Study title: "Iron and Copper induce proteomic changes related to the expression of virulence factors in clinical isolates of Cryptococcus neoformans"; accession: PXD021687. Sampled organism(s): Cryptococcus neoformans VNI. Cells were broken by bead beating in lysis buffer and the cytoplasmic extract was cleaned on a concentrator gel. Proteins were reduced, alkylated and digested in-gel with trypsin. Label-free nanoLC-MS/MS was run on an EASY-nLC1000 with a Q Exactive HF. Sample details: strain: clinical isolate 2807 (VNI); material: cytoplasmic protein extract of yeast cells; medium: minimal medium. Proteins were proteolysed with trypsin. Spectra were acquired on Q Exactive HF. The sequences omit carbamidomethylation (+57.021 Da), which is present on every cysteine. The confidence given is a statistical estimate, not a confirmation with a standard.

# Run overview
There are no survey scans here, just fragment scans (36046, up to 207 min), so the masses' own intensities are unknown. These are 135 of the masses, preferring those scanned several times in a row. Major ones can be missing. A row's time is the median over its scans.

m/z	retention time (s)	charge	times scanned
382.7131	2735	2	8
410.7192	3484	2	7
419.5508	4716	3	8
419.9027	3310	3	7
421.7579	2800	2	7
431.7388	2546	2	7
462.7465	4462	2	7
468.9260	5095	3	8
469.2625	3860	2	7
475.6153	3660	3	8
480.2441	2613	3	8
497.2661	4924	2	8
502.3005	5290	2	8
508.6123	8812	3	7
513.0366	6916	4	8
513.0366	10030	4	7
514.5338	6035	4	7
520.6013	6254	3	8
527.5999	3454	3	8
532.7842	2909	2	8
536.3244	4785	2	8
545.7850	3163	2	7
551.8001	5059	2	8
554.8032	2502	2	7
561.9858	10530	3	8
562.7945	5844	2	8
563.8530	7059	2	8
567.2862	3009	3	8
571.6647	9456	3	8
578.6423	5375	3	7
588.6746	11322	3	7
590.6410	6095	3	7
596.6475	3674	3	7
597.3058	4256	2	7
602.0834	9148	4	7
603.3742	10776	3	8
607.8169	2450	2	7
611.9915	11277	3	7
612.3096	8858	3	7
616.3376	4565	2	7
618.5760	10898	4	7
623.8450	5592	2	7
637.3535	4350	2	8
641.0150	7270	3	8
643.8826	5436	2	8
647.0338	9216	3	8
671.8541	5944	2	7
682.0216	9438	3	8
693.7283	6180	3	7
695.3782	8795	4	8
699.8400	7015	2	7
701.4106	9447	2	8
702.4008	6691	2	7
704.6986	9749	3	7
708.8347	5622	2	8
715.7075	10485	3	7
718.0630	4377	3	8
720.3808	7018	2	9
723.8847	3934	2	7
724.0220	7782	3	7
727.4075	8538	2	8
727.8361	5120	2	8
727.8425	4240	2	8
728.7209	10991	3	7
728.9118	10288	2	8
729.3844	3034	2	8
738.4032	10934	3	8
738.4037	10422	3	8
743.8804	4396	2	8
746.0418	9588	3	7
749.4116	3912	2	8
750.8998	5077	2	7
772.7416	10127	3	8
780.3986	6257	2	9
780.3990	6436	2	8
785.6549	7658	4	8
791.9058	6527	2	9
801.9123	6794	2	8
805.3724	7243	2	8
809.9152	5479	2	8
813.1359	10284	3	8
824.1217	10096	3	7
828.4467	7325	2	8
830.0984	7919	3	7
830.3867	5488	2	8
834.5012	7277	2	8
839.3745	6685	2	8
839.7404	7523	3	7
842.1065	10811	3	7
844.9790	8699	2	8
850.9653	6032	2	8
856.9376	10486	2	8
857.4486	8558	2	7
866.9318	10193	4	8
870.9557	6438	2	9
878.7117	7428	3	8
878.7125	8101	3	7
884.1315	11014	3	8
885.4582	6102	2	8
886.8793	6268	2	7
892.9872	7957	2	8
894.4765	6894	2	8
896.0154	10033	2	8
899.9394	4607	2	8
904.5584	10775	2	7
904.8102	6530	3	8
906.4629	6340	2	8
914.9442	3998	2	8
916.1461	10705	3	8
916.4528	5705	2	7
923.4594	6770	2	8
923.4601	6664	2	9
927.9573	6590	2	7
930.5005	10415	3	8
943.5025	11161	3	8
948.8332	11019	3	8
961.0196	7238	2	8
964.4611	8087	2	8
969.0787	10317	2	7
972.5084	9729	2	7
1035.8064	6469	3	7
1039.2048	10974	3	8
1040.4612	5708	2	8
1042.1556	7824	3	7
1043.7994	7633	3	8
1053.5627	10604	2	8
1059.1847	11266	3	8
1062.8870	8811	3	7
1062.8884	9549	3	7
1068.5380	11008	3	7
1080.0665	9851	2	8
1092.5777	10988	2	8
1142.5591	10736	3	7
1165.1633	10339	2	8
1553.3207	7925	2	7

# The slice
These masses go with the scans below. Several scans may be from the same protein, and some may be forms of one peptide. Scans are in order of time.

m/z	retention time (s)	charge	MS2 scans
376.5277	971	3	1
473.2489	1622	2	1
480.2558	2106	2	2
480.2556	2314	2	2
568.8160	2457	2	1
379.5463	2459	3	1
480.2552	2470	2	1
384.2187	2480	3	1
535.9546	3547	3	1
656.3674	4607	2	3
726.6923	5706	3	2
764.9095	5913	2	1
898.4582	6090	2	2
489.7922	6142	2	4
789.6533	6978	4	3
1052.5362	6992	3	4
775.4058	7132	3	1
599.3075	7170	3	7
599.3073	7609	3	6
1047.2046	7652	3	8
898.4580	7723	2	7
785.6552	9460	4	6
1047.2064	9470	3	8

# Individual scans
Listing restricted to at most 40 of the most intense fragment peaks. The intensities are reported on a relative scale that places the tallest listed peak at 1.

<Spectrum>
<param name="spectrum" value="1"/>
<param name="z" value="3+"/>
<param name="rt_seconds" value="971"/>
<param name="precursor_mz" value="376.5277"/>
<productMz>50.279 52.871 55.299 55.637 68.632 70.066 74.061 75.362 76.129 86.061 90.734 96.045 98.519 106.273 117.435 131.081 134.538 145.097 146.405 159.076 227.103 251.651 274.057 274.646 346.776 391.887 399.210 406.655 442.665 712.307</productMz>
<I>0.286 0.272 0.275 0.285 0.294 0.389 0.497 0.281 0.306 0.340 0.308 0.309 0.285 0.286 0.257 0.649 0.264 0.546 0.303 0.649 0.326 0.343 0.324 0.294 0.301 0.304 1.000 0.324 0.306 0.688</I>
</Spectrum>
Top candidate: GTTAPELHSSK
Probability: 0.90
Protein: phosphopyruvate hydratase (CNAG_03072, J9VGV0)
Annotated peaks: 70.066 P immonium, 74.061 y1^2+, 131.081 a2, 159.076 b2, 399.210 y7^2+

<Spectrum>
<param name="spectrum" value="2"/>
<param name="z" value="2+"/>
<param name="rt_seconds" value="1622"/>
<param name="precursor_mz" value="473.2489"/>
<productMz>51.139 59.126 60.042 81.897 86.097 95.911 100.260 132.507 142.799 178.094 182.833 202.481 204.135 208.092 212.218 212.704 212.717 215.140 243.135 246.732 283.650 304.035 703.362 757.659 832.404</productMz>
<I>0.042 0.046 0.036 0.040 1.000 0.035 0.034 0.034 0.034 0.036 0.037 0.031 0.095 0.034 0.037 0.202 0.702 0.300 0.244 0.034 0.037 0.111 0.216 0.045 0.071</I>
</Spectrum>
Top candidate: IEEQLEGK
Probability: 0.90
Protein: phosphopyruvate hydratase (CNAG_03072, J9VGV0)
Annotated peaks: 86.097 L/I immonium, 204.135 y2, 215.140 a2, 243.135 b2, 703.362 y6, 832.404 y7

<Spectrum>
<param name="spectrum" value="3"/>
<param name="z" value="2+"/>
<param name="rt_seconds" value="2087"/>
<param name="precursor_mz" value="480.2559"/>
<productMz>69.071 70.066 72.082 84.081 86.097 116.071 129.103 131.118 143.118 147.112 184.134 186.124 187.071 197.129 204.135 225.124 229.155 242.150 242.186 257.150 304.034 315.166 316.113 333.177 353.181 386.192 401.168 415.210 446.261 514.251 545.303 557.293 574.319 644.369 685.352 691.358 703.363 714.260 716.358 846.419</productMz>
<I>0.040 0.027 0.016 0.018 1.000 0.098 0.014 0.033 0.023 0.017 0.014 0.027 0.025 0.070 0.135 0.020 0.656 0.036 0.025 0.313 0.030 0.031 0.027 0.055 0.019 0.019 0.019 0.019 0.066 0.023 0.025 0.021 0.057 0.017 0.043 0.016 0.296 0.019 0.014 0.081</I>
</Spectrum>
Compared with scan 2, the neutral mass is about 14.01 Da heavier. The peaks in common include scan 2's y2 and y6. Shifted by that mass: that scan's b2 to 257.150, y7 to 846.419.
Top candidate: IE(me)EQLEGK
Probability: 0.90
Protein: phosphopyruvate hydratase (CNAG_03072, J9VGV0)
Annotated peaks: 84.081 K-NH3 immonium, 86.097 L/I immonium, 129.103 y1-H2O, 147.112 y1, 186.124 y2-H2O, 187.071 internal EG, 204.135 y2, 229.155 a2, 242.150 internal QL, 257.150 b2, 315.166 y3-H2O, 333.177 y3, 386.192 b3, 401.168 internal E(me)EQ, 446.261 y4, 514.251 b4, 557.293 y5-NH3, 574.319 y5, 685.352 y6-H2O, 703.363 y6, 846.419 y7

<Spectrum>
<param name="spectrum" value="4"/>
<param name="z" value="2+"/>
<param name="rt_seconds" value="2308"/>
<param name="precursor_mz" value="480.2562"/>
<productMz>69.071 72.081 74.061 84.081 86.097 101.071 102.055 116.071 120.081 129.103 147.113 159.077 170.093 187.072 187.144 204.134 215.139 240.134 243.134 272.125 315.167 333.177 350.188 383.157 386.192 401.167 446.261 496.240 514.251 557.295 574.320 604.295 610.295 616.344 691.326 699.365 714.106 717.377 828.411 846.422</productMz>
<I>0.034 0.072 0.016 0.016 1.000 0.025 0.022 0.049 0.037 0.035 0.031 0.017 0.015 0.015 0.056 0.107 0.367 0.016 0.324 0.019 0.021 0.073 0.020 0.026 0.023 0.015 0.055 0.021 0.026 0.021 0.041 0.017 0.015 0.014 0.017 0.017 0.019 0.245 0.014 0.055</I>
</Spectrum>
Same precursor as scan 3, but 4 min later. A modification may sit on another residue here, which would move the fragments between the two sites. Shared peaks include that scan's b3, b4, y1, y2, y3, y4, y5 and y7.
Top candidate: IEE(me)QLEGK
Probability: 0.90
Protein: phosphopyruvate hydratase (CNAG_03072, J9VGV0)
Annotated peaks: 84.081 K-NH3 immonium, 86.097 L/I immonium, 101.071 Q immonium, 102.055 E immonium, 129.103 y1-H2O, 147.113 y1, 159.077 internal EG-CO, 187.072 internal EG, 204.134 y2, 215.139 a2, 243.134 b2, 272.125 internal E(me)Q, 315.167 y3-H2O, 333.177 y3, 350.188 y6-H2O^2+, 383.157 internal EE(me)Q-H2O, 386.192 b3, 401.167 internal EE(me)Q, 446.261 y4, 496.240 b4-H2O, 514.251 b4, 557.295 y5-NH3, 574.320 y5, 699.365 y6-H2O, 717.377 y6, 828.411 y7-H2O, 846.422 y7

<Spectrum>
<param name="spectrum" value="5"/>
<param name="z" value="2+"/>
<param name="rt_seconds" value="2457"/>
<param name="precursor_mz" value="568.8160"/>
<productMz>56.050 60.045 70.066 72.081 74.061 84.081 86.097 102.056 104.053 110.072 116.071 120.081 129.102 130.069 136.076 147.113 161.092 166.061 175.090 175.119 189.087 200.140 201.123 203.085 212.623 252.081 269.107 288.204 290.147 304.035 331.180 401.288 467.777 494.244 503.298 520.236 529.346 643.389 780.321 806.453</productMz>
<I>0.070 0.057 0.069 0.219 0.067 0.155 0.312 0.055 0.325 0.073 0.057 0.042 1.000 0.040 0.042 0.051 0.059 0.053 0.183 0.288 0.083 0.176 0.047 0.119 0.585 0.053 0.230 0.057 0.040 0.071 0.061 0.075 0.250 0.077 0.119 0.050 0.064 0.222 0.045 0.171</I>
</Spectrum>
Top candidate: MAKYNQLLR
Probability: 0.99
Protein: phosphopyruvate hydratase (CNAG_03072, J9VGV0)
Annotated peaks: 84.081 K-NH3 immonium, 86.097 L/I immonium, 104.053 M immonium, 136.076 Y immonium, 175.090 a2, 175.119 y1, 200.140 internal AK, 203.085 b2, 288.204 y2, 331.180 b3, 401.288 y3, 467.777 y7^2+, 494.244 b4, 503.298 y8^2+, 529.346 y4, 643.389 y5, 806.453 y6

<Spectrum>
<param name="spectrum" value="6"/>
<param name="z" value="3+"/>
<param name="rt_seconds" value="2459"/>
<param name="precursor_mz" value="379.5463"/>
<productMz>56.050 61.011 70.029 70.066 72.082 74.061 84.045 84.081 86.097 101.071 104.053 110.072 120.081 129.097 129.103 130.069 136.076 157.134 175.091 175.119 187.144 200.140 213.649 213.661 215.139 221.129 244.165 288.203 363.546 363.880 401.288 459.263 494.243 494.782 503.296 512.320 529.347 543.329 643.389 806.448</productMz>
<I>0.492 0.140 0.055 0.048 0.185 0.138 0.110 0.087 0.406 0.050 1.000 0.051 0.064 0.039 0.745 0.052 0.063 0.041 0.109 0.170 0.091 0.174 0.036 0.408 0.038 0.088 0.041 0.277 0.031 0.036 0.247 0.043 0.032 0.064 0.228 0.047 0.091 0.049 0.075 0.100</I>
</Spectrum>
The same neutral mass as scan 5, at another charge and at about the same time. The peaks in common include scan 5's b4, y1, y2, y3, y4, y5, y6 and y8^2+.
Top candidate: MAKYNQLLR
Probability: 0.99
Protein: phosphopyruvate hydratase (CNAG_03072, J9VGV0)
Annotated peaks: 84.045 Q-NH3 immonium, 84.081 K-NH3 immonium, 86.097 L/I immonium, 101.071 Q immonium, 104.053 M immonium, 136.076 Y immonium, 175.091 a2, 175.119 y1, 200.140 internal AK, 288.203 y2, 401.288 y3, 459.263 y7-NH3^2+, 494.243 b4, 494.782 y8-NH3^2+, 503.296 y8^2+, 512.320 y4-NH3, 529.347 y4, 643.389 y5, 806.448 y6

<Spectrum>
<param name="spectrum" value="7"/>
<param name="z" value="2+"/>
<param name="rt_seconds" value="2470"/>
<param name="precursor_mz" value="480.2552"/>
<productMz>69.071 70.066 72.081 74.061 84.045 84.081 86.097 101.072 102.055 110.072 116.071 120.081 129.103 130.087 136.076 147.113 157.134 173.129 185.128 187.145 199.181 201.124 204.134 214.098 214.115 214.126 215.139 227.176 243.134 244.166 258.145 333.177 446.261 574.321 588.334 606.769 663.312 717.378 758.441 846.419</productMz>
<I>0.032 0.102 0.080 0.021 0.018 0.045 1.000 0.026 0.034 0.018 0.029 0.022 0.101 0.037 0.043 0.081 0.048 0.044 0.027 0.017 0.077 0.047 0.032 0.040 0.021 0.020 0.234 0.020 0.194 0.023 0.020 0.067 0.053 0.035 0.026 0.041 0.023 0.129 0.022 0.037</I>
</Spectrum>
The same precursor as scan 3, but 6 min later. A modification may sit on another residue here, which would move the fragments between the two sites. Shared peaks include scan 3's y1, y2, y3, y4, y5 and y7.
Top candidate: IEE(me)QLEGK
Probability: 0.90
Protein: phosphopyruvate hydratase (CNAG_03072, J9VGV0)
Annotated peaks: 84.045 E-H2O immonium, 84.081 K-NH3 immonium, 86.097 L/I immonium, 101.072 Q immonium, 102.055 E immonium, 129.103 y1-H2O, 130.087 y1-NH3, 147.113 y1, 204.134 y2, 215.139 a2, 243.134 b2, 333.177 y3, 446.261 y4, 574.321 y5, 717.378 y6, 846.419 y7

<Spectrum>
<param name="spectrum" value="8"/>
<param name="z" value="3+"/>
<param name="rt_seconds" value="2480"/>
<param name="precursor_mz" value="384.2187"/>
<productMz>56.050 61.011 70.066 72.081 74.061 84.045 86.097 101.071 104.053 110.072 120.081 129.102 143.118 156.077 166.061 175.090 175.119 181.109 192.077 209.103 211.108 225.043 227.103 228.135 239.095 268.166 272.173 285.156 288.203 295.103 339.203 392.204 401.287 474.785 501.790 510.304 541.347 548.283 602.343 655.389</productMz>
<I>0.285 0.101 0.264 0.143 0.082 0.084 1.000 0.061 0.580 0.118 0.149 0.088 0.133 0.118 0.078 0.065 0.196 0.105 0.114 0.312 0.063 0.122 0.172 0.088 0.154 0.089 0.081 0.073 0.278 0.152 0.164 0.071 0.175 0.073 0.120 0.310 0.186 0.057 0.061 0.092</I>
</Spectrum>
Compared with scan 5, the neutral mass is about 14.02 Da heavier. The peaks in common include scan 5's y1, y2 and y3. Moved by the same mass, divided by the ion's charge: scan 5's y7^2+ to 474.785, y8^2+ to 510.304.
Top candidate: MAK(me)YNQLLR
Probability: 0.85
Protein: phosphopyruvate hydratase (CNAG_03072, J9VGV0)
Annotated peaks: 84.045 Q-NH3 immonium, 86.097 L/I immonium, 101.071 Q immonium, 104.053 M immonium, 175.090 a2, 175.119 y1, 288.203 y2, 401.287 y3, 474.785 y7^2+, 501.790 y8-NH3^2+, 510.304 y8^2+, 548.283 internal K(me)YNQ

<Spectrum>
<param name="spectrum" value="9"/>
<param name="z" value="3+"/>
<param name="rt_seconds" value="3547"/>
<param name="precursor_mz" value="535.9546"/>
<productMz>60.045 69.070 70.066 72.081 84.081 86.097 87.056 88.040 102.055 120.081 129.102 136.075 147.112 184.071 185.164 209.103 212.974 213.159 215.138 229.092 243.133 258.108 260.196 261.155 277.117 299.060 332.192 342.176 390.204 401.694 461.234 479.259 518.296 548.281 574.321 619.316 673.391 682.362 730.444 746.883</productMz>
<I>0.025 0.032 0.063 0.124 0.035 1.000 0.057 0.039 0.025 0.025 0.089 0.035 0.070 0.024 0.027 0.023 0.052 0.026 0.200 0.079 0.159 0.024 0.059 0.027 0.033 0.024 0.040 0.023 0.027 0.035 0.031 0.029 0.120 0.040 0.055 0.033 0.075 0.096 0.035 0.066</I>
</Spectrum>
Top candidate: IEEQLEGKSIFAGGK
Probability: 0.90
Protein: phosphopyruvate hydratase (CNAG_03072, J9VGV0)
Annotated peaks: 60.045 S immonium, 84.081 K-NH3 immonium, 86.097 L/I immonium, 102.055 E immonium, 120.081 F immonium, 129.102 y1-H2O, 147.112 y1, 215.138 a2, 243.133 b2, 258.108 internal EQ, 261.155 y3, 332.192 y4, 479.259 y5, 682.362 y13^2+, 746.883 y14^2+

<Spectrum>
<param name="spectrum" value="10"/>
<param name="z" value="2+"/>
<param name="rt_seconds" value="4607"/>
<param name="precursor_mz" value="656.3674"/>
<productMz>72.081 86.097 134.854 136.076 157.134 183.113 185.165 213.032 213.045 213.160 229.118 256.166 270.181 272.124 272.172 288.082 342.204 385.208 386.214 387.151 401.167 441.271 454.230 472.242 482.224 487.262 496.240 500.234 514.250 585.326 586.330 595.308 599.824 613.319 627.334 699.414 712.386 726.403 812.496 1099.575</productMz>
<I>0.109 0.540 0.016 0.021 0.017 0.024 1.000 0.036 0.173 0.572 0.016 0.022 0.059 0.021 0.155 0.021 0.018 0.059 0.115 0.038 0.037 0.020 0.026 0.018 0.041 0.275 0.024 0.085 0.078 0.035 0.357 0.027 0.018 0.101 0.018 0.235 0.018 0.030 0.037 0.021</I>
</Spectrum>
Top candidate: IVGDDLLVTNPR
Probability: 0.99
Protein: phosphopyruvate hydratase (CNAG_03072, J9VGV0)
Annotated peaks: 72.081 V immonium, 86.097 L/I immonium, 185.165 a2, 213.160 b2, 229.118 internal DL, 270.181 b3, 272.124 internal VGD, 272.172 y2, 288.082 internal GDD, 342.204 internal DLL, 385.208 b4, 386.214 y3, 387.151 internal VGDD, 401.167 internal GDDL, 441.271 internal DLLV, 472.242 a5, 482.224 b5-H2O, 487.262 y4, 500.234 b5, 585.326 a6, 586.330 y5, 595.308 b6-H2O, 599.824 y11^2+, 613.319 b6, 699.414 y6, 726.403 b7, 812.496 y7, 1099.575 y10

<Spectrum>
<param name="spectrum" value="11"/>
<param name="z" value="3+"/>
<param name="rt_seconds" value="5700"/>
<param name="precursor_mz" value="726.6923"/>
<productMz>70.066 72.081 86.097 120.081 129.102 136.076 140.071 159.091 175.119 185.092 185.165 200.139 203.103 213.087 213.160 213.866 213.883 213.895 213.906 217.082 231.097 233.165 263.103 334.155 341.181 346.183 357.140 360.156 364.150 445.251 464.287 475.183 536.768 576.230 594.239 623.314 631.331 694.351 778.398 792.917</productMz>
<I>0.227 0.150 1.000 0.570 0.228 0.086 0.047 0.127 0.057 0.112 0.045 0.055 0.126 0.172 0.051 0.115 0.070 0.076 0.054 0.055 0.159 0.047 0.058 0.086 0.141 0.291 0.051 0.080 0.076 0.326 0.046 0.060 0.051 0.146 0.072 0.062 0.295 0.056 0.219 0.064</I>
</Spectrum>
Top candidate: ETFDTPDKPNAAIFWVGNR
Probability: 0.90
Protein: Thioredoxin domain-containing protein (CNAG_05001, J9VLD8)
Annotated peaks: 70.066 P immonium, 72.081 V immonium, 86.097 L/I immonium, 120.081 F immonium, 159.091 W immonium, 175.119 y1, 203.103 a2, 213.087 b2-H2O, 217.082 internal DT, 231.097 b2, 263.103 internal FD, 334.155 internal FW, 341.181 internal PDK, 346.183 y3, 360.156 b3-H2O, 364.150 internal TFD, 445.251 y4, 475.183 b4-H2O, 576.230 b5-H2O, 594.239 b5, 623.314 internal PDKPNA, 631.331 y5, 778.398 y6, 792.917 y14^2+

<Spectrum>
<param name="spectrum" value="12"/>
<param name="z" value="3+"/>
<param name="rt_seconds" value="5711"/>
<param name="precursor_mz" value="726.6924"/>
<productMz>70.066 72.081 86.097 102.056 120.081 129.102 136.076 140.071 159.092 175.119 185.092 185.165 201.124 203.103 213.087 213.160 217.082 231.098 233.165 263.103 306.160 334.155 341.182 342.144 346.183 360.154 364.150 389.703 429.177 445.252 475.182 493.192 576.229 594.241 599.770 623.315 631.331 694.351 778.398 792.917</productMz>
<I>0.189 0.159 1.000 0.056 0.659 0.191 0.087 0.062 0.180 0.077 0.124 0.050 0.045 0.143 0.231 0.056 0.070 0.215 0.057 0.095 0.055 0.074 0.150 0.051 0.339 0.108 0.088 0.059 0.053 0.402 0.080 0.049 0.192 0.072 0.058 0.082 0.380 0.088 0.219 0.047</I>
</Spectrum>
The same precursor as scan 11 and at about the same time. Shared peaks include scan 11's b2, b5, y1, y3, y4, y5, y6 and y14^2+.
Top candidate: ETFDTPDKPNAAIFWVGNR
Probability: 0.90
Protein: Thioredoxin domain-containing protein (CNAG_05001, J9VLD8)
Annotated peaks: 70.066 P immonium, 72.081 V immonium, 86.097 L/I immonium, 102.056 a1, 120.081 F immonium, 159.092 W immonium, 175.119 y1, 203.103 a2, 213.087 b2-H2O, 217.082 internal DT, 231.098 b2, 263.103 internal FD, 306.160 internal FW-CO, 334.155 internal FW, 341.182 internal PDK, 346.183 y3, 360.154 b3-H2O, 364.150 internal TFD, 389.703 y6^2+, 445.252 y4, 475.182 b4-H2O, 493.192 b4, 576.229 b5-H2O, 594.241 b5, 599.770 b11-H2O^2+, 623.315 internal PDKPNA, 631.331 y5, 778.398 y6, 792.917 y14^2+

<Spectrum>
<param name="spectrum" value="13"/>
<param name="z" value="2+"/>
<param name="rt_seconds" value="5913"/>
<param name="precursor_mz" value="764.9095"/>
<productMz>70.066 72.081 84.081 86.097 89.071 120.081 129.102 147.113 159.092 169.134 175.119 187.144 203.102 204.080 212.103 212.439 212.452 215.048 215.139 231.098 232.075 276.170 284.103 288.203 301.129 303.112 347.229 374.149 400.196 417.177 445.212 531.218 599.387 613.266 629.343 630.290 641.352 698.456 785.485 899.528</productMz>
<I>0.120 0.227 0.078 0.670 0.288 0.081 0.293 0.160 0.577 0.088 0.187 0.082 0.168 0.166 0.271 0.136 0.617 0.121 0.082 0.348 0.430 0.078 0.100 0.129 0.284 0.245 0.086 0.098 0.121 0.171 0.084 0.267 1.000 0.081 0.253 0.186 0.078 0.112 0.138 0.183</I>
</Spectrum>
Top candidate: TEWNVNSVPTILR
Probability: 0.99
Protein: Thioredoxin domain-containing protein (CNAG_05001, J9VLD8)
Annotated peaks: 70.066 P immonium, 72.081 V immonium, 86.097 L/I immonium, 159.092 W immonium, 175.119 y1, 187.144 internal TI-CO, 203.102 a2, 215.139 internal TI, 231.098 b2, 288.203 y2, 301.129 internal WN, 400.196 internal WNV, 417.177 b3, 531.218 b4, 599.387 y5, 613.266 b5-NH3, 630.290 b5, 641.352 y11-NH3^2+, 698.456 y6, 785.485 y7, 899.528 y8

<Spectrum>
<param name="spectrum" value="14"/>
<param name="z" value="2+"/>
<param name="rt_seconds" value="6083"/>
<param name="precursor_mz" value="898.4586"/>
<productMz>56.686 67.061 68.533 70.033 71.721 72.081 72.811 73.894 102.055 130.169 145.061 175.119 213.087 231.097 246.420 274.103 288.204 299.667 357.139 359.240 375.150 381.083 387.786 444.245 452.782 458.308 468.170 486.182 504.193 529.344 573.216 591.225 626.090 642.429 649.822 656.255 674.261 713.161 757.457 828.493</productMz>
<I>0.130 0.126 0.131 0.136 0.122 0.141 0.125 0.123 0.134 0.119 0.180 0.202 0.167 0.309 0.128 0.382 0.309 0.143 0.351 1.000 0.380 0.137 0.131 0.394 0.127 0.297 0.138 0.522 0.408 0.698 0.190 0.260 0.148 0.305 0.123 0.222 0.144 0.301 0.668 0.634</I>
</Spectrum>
Top candidate: SGETESTYIADLAVALR
Probability: 0.99
Protein: phosphopyruvate hydratase (CNAG_03072, J9VGV0)
Annotated peaks: 72.081 V immonium, 102.055 E immonium, 145.061 b2, 175.119 y1, 213.087 internal ET-H2O, 231.097 internal ET, 274.103 b3, 288.204 y2, 357.139 b4-H2O, 359.240 y3, 375.150 b4, 458.308 y4, 486.182 b5-H2O, 504.193 b5, 529.344 y5, 573.216 b6-H2O, 591.225 b6, 642.429 y6, 674.261 b7-H2O, 757.457 y7, 828.493 y8

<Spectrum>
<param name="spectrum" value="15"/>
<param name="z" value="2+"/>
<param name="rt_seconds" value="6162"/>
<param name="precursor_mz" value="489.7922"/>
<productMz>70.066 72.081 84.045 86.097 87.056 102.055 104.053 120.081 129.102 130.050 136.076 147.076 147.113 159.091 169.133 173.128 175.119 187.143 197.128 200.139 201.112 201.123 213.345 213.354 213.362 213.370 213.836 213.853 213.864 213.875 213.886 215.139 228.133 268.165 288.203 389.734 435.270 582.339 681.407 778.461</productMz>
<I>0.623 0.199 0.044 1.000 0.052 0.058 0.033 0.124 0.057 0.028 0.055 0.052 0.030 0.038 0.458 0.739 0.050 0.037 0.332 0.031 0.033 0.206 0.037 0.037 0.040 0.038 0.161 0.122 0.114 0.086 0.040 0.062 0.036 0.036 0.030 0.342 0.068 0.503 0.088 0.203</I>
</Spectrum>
Top candidate: unassigned

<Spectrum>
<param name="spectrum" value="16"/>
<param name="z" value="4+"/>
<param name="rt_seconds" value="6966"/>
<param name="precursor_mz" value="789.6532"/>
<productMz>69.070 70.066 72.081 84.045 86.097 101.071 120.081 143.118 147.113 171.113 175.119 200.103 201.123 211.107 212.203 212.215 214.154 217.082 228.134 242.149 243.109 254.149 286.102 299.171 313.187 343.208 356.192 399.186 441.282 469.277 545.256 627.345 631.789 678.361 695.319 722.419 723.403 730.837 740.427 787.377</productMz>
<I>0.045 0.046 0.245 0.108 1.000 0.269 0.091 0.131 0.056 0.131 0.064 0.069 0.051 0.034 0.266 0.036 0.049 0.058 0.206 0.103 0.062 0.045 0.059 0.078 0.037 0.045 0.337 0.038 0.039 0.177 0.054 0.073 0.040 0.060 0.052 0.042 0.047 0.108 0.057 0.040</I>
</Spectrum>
Top candidate: INQIGTISESIQAVQLAQSNGWGIM(ox)TSHR
Probability: 0.90
Protein: phosphopyruvate hydratase (CNAG_03072, J9VGV0)
Annotated peaks: 72.081 V immonium, 84.045 E-H2O immonium, 86.097 L/I immonium, 101.071 Q immonium, 143.118 internal IG-CO, 171.113 internal IG, 175.119 y1, 200.103 internal QA, 201.123 internal IS, 211.107 b2-NH3, 214.154 internal QI-CO, 217.082 internal SE, 228.134 b2, 242.149 internal QI, 243.109 internal NQ, 299.171 internal QIG, 313.187 internal IQA, 356.192 b3, 441.282 a4, 469.277 b4, 627.345 b6, 695.319 y12^2+, 722.419 b7-H2O, 723.403 b7-NH3, 730.837 y13^2+, 740.427 b7, 787.377 y14^2+

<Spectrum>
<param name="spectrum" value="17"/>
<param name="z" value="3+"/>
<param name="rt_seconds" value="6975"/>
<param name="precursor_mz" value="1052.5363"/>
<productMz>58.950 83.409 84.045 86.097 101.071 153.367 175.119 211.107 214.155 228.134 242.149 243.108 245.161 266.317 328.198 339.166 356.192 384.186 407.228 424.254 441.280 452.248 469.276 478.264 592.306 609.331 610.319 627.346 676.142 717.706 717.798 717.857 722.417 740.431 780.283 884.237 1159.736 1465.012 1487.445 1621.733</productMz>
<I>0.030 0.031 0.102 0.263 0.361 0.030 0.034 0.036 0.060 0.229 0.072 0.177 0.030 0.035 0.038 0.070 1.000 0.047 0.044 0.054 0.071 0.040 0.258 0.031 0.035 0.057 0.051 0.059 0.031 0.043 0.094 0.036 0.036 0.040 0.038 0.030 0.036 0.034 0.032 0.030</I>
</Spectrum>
Same neutral mass as scan 16, at another charge and at about the same time. Shared peaks include that scan's b2, b3, b4, b6, b7 and y1.
Top candidate: INQIGTISESIQAVQLAQSNGWGIM(ox)TSHR
Probability: 0.60
Protein: phosphopyruvate hydratase (CNAG_03072, J9VGV0), if the peptide is right
Annotated peaks: 84.045 E-H2O immonium, 86.097 L/I immonium, 101.071 Q immonium, 175.119 y1, 211.107 b2-NH3, 214.155 internal QI-CO, 228.134 b2, 242.149 internal QI, 243.108 internal NQ, 328.198 a3, 339.166 b3-NH3, 356.192 b3, 441.280 a4, 452.248 b4-NH3, 469.276 b4, 609.331 b6-H2O, 610.319 b6-NH3, 627.346 b6, 722.417 b7-H2O, 740.431 b7

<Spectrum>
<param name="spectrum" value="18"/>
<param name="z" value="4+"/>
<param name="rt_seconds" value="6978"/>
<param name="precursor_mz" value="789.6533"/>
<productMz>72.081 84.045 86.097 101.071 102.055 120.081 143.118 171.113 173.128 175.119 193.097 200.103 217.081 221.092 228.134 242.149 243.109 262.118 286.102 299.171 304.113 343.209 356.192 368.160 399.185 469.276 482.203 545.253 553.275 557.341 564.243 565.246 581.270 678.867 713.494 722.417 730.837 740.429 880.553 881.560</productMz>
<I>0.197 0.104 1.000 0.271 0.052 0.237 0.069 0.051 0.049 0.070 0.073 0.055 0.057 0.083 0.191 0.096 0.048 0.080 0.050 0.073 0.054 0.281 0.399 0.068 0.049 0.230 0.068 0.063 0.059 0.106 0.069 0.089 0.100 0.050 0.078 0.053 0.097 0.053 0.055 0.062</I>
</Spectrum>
The same precursor as scan 16 and at about the same time. Shared peaks include that scan's b2, b3, b4, b7, y1 and y13^2+.
Top candidate: INQIGTISESIQAVQLAQSNGWGIM(ox)TSHR
Probability: 0.60
Protein: phosphopyruvate hydratase (CNAG_03072, J9VGV0), if the peptide is right
Annotated peaks: 72.081 V immonium, 84.045 E-H2O immonium, 86.097 L/I immonium, 101.071 Q immonium, 102.055 E immonium, 143.118 internal IG-CO, 171.113 internal IG, 175.119 y1, 200.103 internal QA, 217.081 internal SE, 228.134 b2, 242.149 internal QI, 243.109 internal NQ, 286.102 internal SES-H2O, 299.171 internal QIG, 304.113 internal SES, 356.192 b3, 469.276 b4, 722.417 b7-H2O, 730.837 y13^2+, 740.429 b7

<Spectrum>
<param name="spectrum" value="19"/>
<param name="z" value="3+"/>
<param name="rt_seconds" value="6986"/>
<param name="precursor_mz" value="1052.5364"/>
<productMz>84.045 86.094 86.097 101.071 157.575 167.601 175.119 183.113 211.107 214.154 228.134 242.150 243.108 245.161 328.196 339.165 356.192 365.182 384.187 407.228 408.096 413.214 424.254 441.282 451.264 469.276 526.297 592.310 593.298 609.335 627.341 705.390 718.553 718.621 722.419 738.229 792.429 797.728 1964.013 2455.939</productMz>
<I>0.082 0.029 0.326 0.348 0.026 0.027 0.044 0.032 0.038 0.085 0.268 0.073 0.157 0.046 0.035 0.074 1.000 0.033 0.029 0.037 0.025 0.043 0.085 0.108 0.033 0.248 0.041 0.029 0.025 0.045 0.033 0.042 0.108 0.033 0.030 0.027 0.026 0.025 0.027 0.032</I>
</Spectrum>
The same neutral mass as scan 16, in a different charge state and at about the same time. The peaks in common include that scan's b2, b3, b4, b6 and y1.
Top candidate: INQIGTISESIQAVQLAQSNGWGIM(ox)TSHR
Probability: 0.60
Protein: phosphopyruvate hydratase (CNAG_03072, J9VGV0), if the peptide is right
Annotated peaks: 84.045 E-H2O immonium, 86.097 L/I immonium, 101.071 Q immonium, 175.119 y1, 211.107 b2-NH3, 214.154 internal QI-CO, 228.134 b2, 242.150 internal QI, 243.108 internal NQ, 328.196 a3, 339.165 b3-NH3, 356.192 b3, 413.214 internal NQIG, 441.282 a4, 451.264 b4-H2O, 469.276 b4, 526.297 b5, 609.335 b6-H2O, 627.341 b6, 722.419 b7-H2O

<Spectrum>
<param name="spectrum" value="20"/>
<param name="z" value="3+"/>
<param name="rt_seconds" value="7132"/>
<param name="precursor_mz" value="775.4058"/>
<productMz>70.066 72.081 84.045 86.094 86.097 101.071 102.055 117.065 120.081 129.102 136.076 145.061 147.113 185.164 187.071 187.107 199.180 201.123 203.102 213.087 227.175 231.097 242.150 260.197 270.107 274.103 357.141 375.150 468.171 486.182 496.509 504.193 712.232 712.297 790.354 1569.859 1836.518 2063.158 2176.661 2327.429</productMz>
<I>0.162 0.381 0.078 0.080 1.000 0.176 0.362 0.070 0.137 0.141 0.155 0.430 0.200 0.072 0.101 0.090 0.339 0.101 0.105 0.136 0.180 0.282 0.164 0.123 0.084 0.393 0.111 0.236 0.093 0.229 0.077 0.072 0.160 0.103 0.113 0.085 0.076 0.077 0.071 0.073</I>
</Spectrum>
Against scan 14, this peptide measures about 528.29 Da heavier. The peaks in common include scan 14's b2, b3, b4 and b5.
Top candidate: SGETESTYIADLAVALRTGEIK
Probability: 0.90
Protein: phosphopyruvate hydratase (CNAG_03072, J9VGV0)
Annotated peaks: 72.081 V immonium, 84.045 E-H2O immonium, 86.097 L/I immonium, 102.055 E immonium, 117.065 a2, 129.102 y1-H2O, 136.076 Y immonium, 145.061 b2, 147.113 y1, 187.071 internal GE, 203.102 internal ET-CO, 213.087 internal ET-H2O, 231.097 internal ET, 242.150 internal AVA, 260.197 y2, 274.103 b3, 357.141 b4-H2O, 375.150 b4, 486.182 b5-H2O, 504.193 b5

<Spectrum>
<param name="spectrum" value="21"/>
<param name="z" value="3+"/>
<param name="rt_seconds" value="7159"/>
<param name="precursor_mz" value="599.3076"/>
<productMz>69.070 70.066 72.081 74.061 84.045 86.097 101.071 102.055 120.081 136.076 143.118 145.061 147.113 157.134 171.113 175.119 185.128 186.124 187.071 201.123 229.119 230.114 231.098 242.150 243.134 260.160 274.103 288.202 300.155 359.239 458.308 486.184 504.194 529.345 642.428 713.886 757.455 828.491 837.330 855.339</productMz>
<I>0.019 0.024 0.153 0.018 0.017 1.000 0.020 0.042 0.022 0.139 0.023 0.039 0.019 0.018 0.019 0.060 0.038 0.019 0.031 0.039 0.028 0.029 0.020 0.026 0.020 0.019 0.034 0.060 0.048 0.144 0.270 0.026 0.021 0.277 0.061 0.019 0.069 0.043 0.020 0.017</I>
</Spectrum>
The same neutral mass as scan 14, in a different charge state, but 18 min later. Recurring here: scan 14's y1, y2, y3, y4, y5, y6, y7 and y8.
Top candidate: SGETESTYIADLAVALR
Probability: 0.99
Protein: phosphopyruvate hydratase (CNAG_03072, J9VGV0)
Annotated peaks: 72.081 V immonium, 74.061 T immonium, 84.045 E-H2O immonium, 86.097 L/I immonium, 102.055 E immonium, 136.076 Y immonium, 143.118 internal AV-CO, 145.061 b2, 157.134 internal IA-CO, 171.113 internal AV, 175.119 y1, 185.128 internal IA, 187.071 internal GE, 201.123 internal DL-CO, 229.119 internal DL, 231.098 internal ET, 242.150 internal AVA, 274.103 b3, 288.202 y2, 300.155 internal IAD, 359.239 y3, 458.308 y4, 486.184 b5-H2O, 504.194 b5, 529.345 y5, 642.428 y6, 757.455 y7, 828.491 y8, 837.330 b8-H2O, 855.339 b8

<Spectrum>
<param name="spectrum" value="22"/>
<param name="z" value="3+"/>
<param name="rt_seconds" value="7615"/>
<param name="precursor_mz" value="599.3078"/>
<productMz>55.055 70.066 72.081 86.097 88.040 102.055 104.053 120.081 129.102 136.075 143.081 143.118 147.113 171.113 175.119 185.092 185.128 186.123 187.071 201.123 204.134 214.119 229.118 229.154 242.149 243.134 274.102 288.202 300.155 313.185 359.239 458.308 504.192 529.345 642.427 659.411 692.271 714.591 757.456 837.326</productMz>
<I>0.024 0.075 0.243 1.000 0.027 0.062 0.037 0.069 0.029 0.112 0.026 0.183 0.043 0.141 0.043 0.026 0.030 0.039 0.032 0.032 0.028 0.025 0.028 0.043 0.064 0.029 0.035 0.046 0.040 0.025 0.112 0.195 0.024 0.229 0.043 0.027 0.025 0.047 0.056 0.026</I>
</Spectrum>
The same precursor as scan 21, but 8 min later. Recurring here: that scan's b5, y1, y2, y3, y4, y5, y6 and y7.
Top candidate: SGETESTYIADLAVALR
Probability: 0.99
Protein: phosphopyruvate hydratase (CNAG_03072, J9VGV0)
Annotated peaks: 72.081 V immonium, 86.097 L/I immonium, 88.040 D immonium, 102.055 E immonium, 136.075 Y immonium, 143.118 internal AV-CO, 171.113 internal AV, 175.119 y1, 185.128 internal IA, 187.071 internal GE, 201.123 internal DL-CO, 229.118 internal DL, 242.149 internal AVA, 274.102 b3, 288.202 y2, 300.155 internal IAD, 359.239 y3, 458.308 y4, 504.192 b5, 529.345 y5, 642.427 y6, 692.271 b7, 757.456 y7, 837.326 b8-H2O

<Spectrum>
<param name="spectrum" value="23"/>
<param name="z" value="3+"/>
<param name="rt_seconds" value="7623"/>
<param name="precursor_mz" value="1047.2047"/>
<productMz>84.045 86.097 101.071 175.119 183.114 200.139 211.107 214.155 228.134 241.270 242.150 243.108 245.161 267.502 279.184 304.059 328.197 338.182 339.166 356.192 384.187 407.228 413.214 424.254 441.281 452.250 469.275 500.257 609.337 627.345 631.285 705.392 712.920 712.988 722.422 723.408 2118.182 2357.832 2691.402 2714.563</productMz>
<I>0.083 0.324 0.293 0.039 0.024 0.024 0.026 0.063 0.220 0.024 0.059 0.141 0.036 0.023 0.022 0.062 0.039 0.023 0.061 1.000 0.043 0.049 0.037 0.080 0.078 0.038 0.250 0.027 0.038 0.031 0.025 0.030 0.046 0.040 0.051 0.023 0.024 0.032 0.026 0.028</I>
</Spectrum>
Compared with scan 16, this peptide measures about 15.99 Da lighter. Recurring here: that scan's b2, b3, b4, b6 and y1.
Top candidate: INQIGTISESIQAVQLAQSNGWGIMTSHR
Probability: 0.60
Protein: phosphopyruvate hydratase (CNAG_03072, J9VGV0), if the peptide is right
Annotated peaks: 84.045 E-H2O immonium, 86.097 L/I immonium, 101.071 Q immonium, 175.119 y1, 200.139 a2, 211.107 b2-NH3, 214.155 internal QI-CO, 228.134 b2, 242.150 internal QI, 243.108 internal NQ, 328.197 a3, 338.182 b3-H2O, 339.166 b3-NH3, 356.192 b3, 413.214 internal NQIG, 441.281 a4, 452.250 b4-NH3, 469.275 b4, 500.257 y4, 609.337 b6-H2O, 627.345 b6, 722.422 b7-H2O, 723.408 b7-NH3

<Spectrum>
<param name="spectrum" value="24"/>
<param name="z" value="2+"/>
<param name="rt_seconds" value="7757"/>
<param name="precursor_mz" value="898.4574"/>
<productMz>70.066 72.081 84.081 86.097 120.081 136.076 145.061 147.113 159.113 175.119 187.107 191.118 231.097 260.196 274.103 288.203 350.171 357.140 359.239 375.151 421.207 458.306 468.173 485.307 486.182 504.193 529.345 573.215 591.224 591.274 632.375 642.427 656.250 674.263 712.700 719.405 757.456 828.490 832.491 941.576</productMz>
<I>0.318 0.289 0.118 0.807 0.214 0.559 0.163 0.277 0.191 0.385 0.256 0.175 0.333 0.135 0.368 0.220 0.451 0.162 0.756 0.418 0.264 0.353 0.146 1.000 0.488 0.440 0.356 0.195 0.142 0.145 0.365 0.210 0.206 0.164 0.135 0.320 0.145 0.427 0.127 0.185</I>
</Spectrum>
Same neutral mass as scan 21, at another charge, but 10 min later. Recurring here: that scan's y1, y2, y3, y4, y5, y6, y7 and y8.
Top candidate: SGETESTYIADLAVALR
Probability: 0.99
Protein: phosphopyruvate hydratase (CNAG_03072, J9VGV0)
Annotated peaks: 72.081 V immonium, 86.097 L/I immonium, 136.076 Y immonium, 145.061 b2, 175.119 y1, 231.097 internal ET, 274.103 b3, 288.203 y2, 357.140 b4-H2O, 359.239 y3, 375.151 b4, 458.306 y4, 486.182 b5-H2O, 504.193 b5, 529.345 y5, 573.215 b6-H2O, 591.224 b6, 642.427 y6, 674.263 b7-H2O, 757.456 y7, 828.490 y8, 941.576 y9
Probably co-isolated: SVYASTLEILSFPQIK/2 at m/z 898.50, with 147.113 y1, 187.107 b2, 260.196 y2, 350.171 b3, 421.207 b4, 485.307 y4, 632.375 y5, 719.405 y6, 832.491 y7

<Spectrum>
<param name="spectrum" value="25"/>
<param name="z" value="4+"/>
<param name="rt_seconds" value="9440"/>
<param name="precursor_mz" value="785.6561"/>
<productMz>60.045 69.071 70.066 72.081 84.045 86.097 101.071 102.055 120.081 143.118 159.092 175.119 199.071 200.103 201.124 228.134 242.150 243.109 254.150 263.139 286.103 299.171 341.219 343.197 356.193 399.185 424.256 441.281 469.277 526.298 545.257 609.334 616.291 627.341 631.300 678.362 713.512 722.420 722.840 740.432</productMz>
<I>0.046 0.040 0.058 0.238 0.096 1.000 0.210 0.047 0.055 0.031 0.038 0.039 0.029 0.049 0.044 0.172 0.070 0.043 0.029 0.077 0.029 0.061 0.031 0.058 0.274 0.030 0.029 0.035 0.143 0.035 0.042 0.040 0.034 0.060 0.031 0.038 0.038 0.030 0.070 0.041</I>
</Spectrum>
Relative to scan 16, this peptide measures about 15.99 Da lighter. Shared peaks include scan 16's b2, b3, b4, b6, b7 and y1. Shifted by that mass, divided by the ion's charge: scan 16's y13^2+ to 722.840.
Top candidate: INQIGTISESIQAVQLAQSNGWGIMTSHR
Probability: 0.90
Protein: phosphopyruvate hydratase (CNAG_03072, J9VGV0)
Annotated peaks: 60.045 S immonium, 72.081 V immonium, 84.045 E-H2O immonium, 86.097 L/I immonium, 101.071 Q immonium, 102.055 E immonium, 159.092 W immonium, 175.119 y1, 200.103 internal QA, 201.124 internal IS, 228.134 b2, 242.150 internal QI, 243.109 internal NQ, 299.171 internal QIG, 341.219 internal VQL, 356.193 b3, 441.281 a4, 469.277 b4, 526.298 b5, 609.334 b6-H2O, 627.341 b6, 631.300 y5, 722.420 b7-H2O, 722.840 y13^2+, 740.432 b7

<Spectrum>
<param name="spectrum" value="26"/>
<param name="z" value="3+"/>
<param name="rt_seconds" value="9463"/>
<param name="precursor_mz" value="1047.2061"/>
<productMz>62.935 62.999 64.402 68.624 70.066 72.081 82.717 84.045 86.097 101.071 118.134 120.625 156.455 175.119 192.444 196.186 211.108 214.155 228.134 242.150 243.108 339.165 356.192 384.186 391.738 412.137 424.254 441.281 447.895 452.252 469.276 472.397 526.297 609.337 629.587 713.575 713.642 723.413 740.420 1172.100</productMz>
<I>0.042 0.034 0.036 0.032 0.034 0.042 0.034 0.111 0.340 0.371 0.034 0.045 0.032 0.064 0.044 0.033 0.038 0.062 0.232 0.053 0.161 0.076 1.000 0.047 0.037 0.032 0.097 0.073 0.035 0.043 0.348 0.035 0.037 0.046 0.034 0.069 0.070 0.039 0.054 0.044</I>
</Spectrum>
The same neutral mass as scan 25, at another charge and at about the same time. The peaks in common include scan 25's b2, b3, b4, b5 and y1.
Top candidate: INQIGTISESIQAVQLAQSNGWGIMTSHR
Probability: 0.60
Protein: phosphopyruvate hydratase (CNAG_03072, J9VGV0), if the peptide is right
Annotated peaks: 72.081 V immonium, 84.045 E-H2O immonium, 86.097 L/I immonium, 101.071 Q immonium, 175.119 y1, 211.108 b2-NH3, 214.155 internal QI-CO, 228.134 b2, 242.150 internal QI, 243.108 internal NQ, 339.165 b3-NH3, 356.192 b3, 441.281 a4, 452.252 b4-NH3, 469.276 b4, 526.297 b5, 609.337 b6-H2O

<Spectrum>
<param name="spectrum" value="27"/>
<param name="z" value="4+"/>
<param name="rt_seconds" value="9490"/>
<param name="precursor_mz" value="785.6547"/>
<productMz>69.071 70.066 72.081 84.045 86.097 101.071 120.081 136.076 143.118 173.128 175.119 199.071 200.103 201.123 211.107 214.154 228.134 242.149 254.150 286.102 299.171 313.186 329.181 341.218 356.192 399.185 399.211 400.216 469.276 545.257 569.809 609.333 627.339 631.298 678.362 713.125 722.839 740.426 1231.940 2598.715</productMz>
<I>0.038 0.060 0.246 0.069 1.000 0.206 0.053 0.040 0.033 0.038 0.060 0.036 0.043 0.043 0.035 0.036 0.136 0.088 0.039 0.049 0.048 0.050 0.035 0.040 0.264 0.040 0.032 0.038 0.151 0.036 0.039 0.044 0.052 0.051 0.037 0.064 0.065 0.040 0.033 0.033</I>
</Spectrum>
The same precursor as scan 25. Shared peaks include scan 25's b2, b3, b4, b6, b7, y1, y5 and y13^2+.
Top candidate: INQIGTISESIQAVQLAQSNGWGIMTSHR
Probability: 0.90
Protein: phosphopyruvate hydratase (CNAG_03072, J9VGV0)
Annotated peaks: 72.081 V immonium, 84.045 E-H2O immonium, 86.097 L/I immonium, 101.071 Q immonium, 173.128 internal IS-CO, 175.119 y1, 200.103 internal QA, 201.123 internal IS, 211.107 y5^3+, 214.154 internal QI-CO, 228.134 b2, 242.149 internal QI, 299.171 internal QIG, 313.186 internal IQA, 329.181 internal SIQ, 341.218 internal VQL, 356.192 b3, 399.211 y3, 400.216 internal QIGT, 469.276 b4, 609.333 b6-H2O, 627.339 b6, 631.298 y5, 722.839 y13^2+, 740.426 b7

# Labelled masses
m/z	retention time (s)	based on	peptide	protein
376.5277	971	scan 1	GTTAPELHSSK	phosphopyruvate hydratase (J9VGV0)
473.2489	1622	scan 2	IEEQLEGK	phosphopyruvate hydratase (J9VGV0)
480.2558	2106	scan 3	IE(me)EQLEGK	phosphopyruvate hydratase (J9VGV0)
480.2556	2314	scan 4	IEE(me)QLEGK	phosphopyruvate hydratase (J9VGV0)
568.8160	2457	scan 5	MAKYNQLLR	phosphopyruvate hydratase (J9VGV0)
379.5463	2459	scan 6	MAKYNQLLR	phosphopyruvate hydratase (J9VGV0)
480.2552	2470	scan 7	IEE(me)QLEGK	phosphopyruvate hydratase (J9VGV0)
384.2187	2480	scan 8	MAK(me)YNQLLR	phosphopyruvate hydratase (J9VGV0)
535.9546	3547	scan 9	IEEQLEGKSIFAGGK	phosphopyruvate hydratase (J9VGV0)
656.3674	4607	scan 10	IVGDDLLVTNPR	phosphopyruvate hydratase (J9VGV0)
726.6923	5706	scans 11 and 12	ETFDTPDKPNAAIFWVGNR	Thioredoxin domain-containing protein (J9VLD8)
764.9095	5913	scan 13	TEWNVNSVPTILR	Thioredoxin domain-containing protein (J9VLD8)
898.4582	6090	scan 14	SGETESTYIADLAVALR	phosphopyruvate hydratase (J9VGV0)
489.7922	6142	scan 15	not assigned	-
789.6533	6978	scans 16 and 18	INQIGTISESIQAVQLAQSNGWGIM(ox)TSHR	phosphopyruvate hydratase (J9VGV0)
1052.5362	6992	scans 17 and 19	INQIGTISESIQAVQLAQSNGWGIM(ox)TSHR (uncertain)	phosphopyruvate hydratase (J9VGV0), if the peptide is right
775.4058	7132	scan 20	SGETESTYIADLAVALRTGEIK	phosphopyruvate hydratase (J9VGV0)
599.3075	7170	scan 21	SGETESTYIADLAVALR	phosphopyruvate hydratase (J9VGV0)
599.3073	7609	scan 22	SGETESTYIADLAVALR	phosphopyruvate hydratase (J9VGV0)
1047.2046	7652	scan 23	INQIGTISESIQAVQLAQSNGWGIMTSHR (uncertain)	phosphopyruvate hydratase (J9VGV0), if the peptide is right
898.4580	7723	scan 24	SGETESTYIADLAVALR	phosphopyruvate hydratase (J9VGV0)
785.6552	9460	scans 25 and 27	INQIGTISESIQAVQLAQSNGWGIMTSHR	phosphopyruvate hydratase (J9VGV0)
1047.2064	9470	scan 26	INQIGTISESIQAVQLAQSNGWGIMTSHR (uncertain)	phosphopyruvate hydratase (J9VGV0), if the peptide is right

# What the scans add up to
- Scans 1, 2, 3, 4, 5, 6, 7, 8, 9, 10, 14, 16, 20, 21, 22, 24, 25 and 27: 8 peptides of phosphopyruvate hydratase (CNAG_03072, J9VGV0). These scans cover residues 317-328, 346-396, 406-429 and 434-444 of its 444 residues. Scans 17, 18, 19, 23 and 26 may belong here too.
- Scans 11, 12 and 13: 2 peptides of Thioredoxin domain-containing protein (CNAG_05001, J9VLD8). These scans cover residues 51-69 and 81-93 of its 119 residues.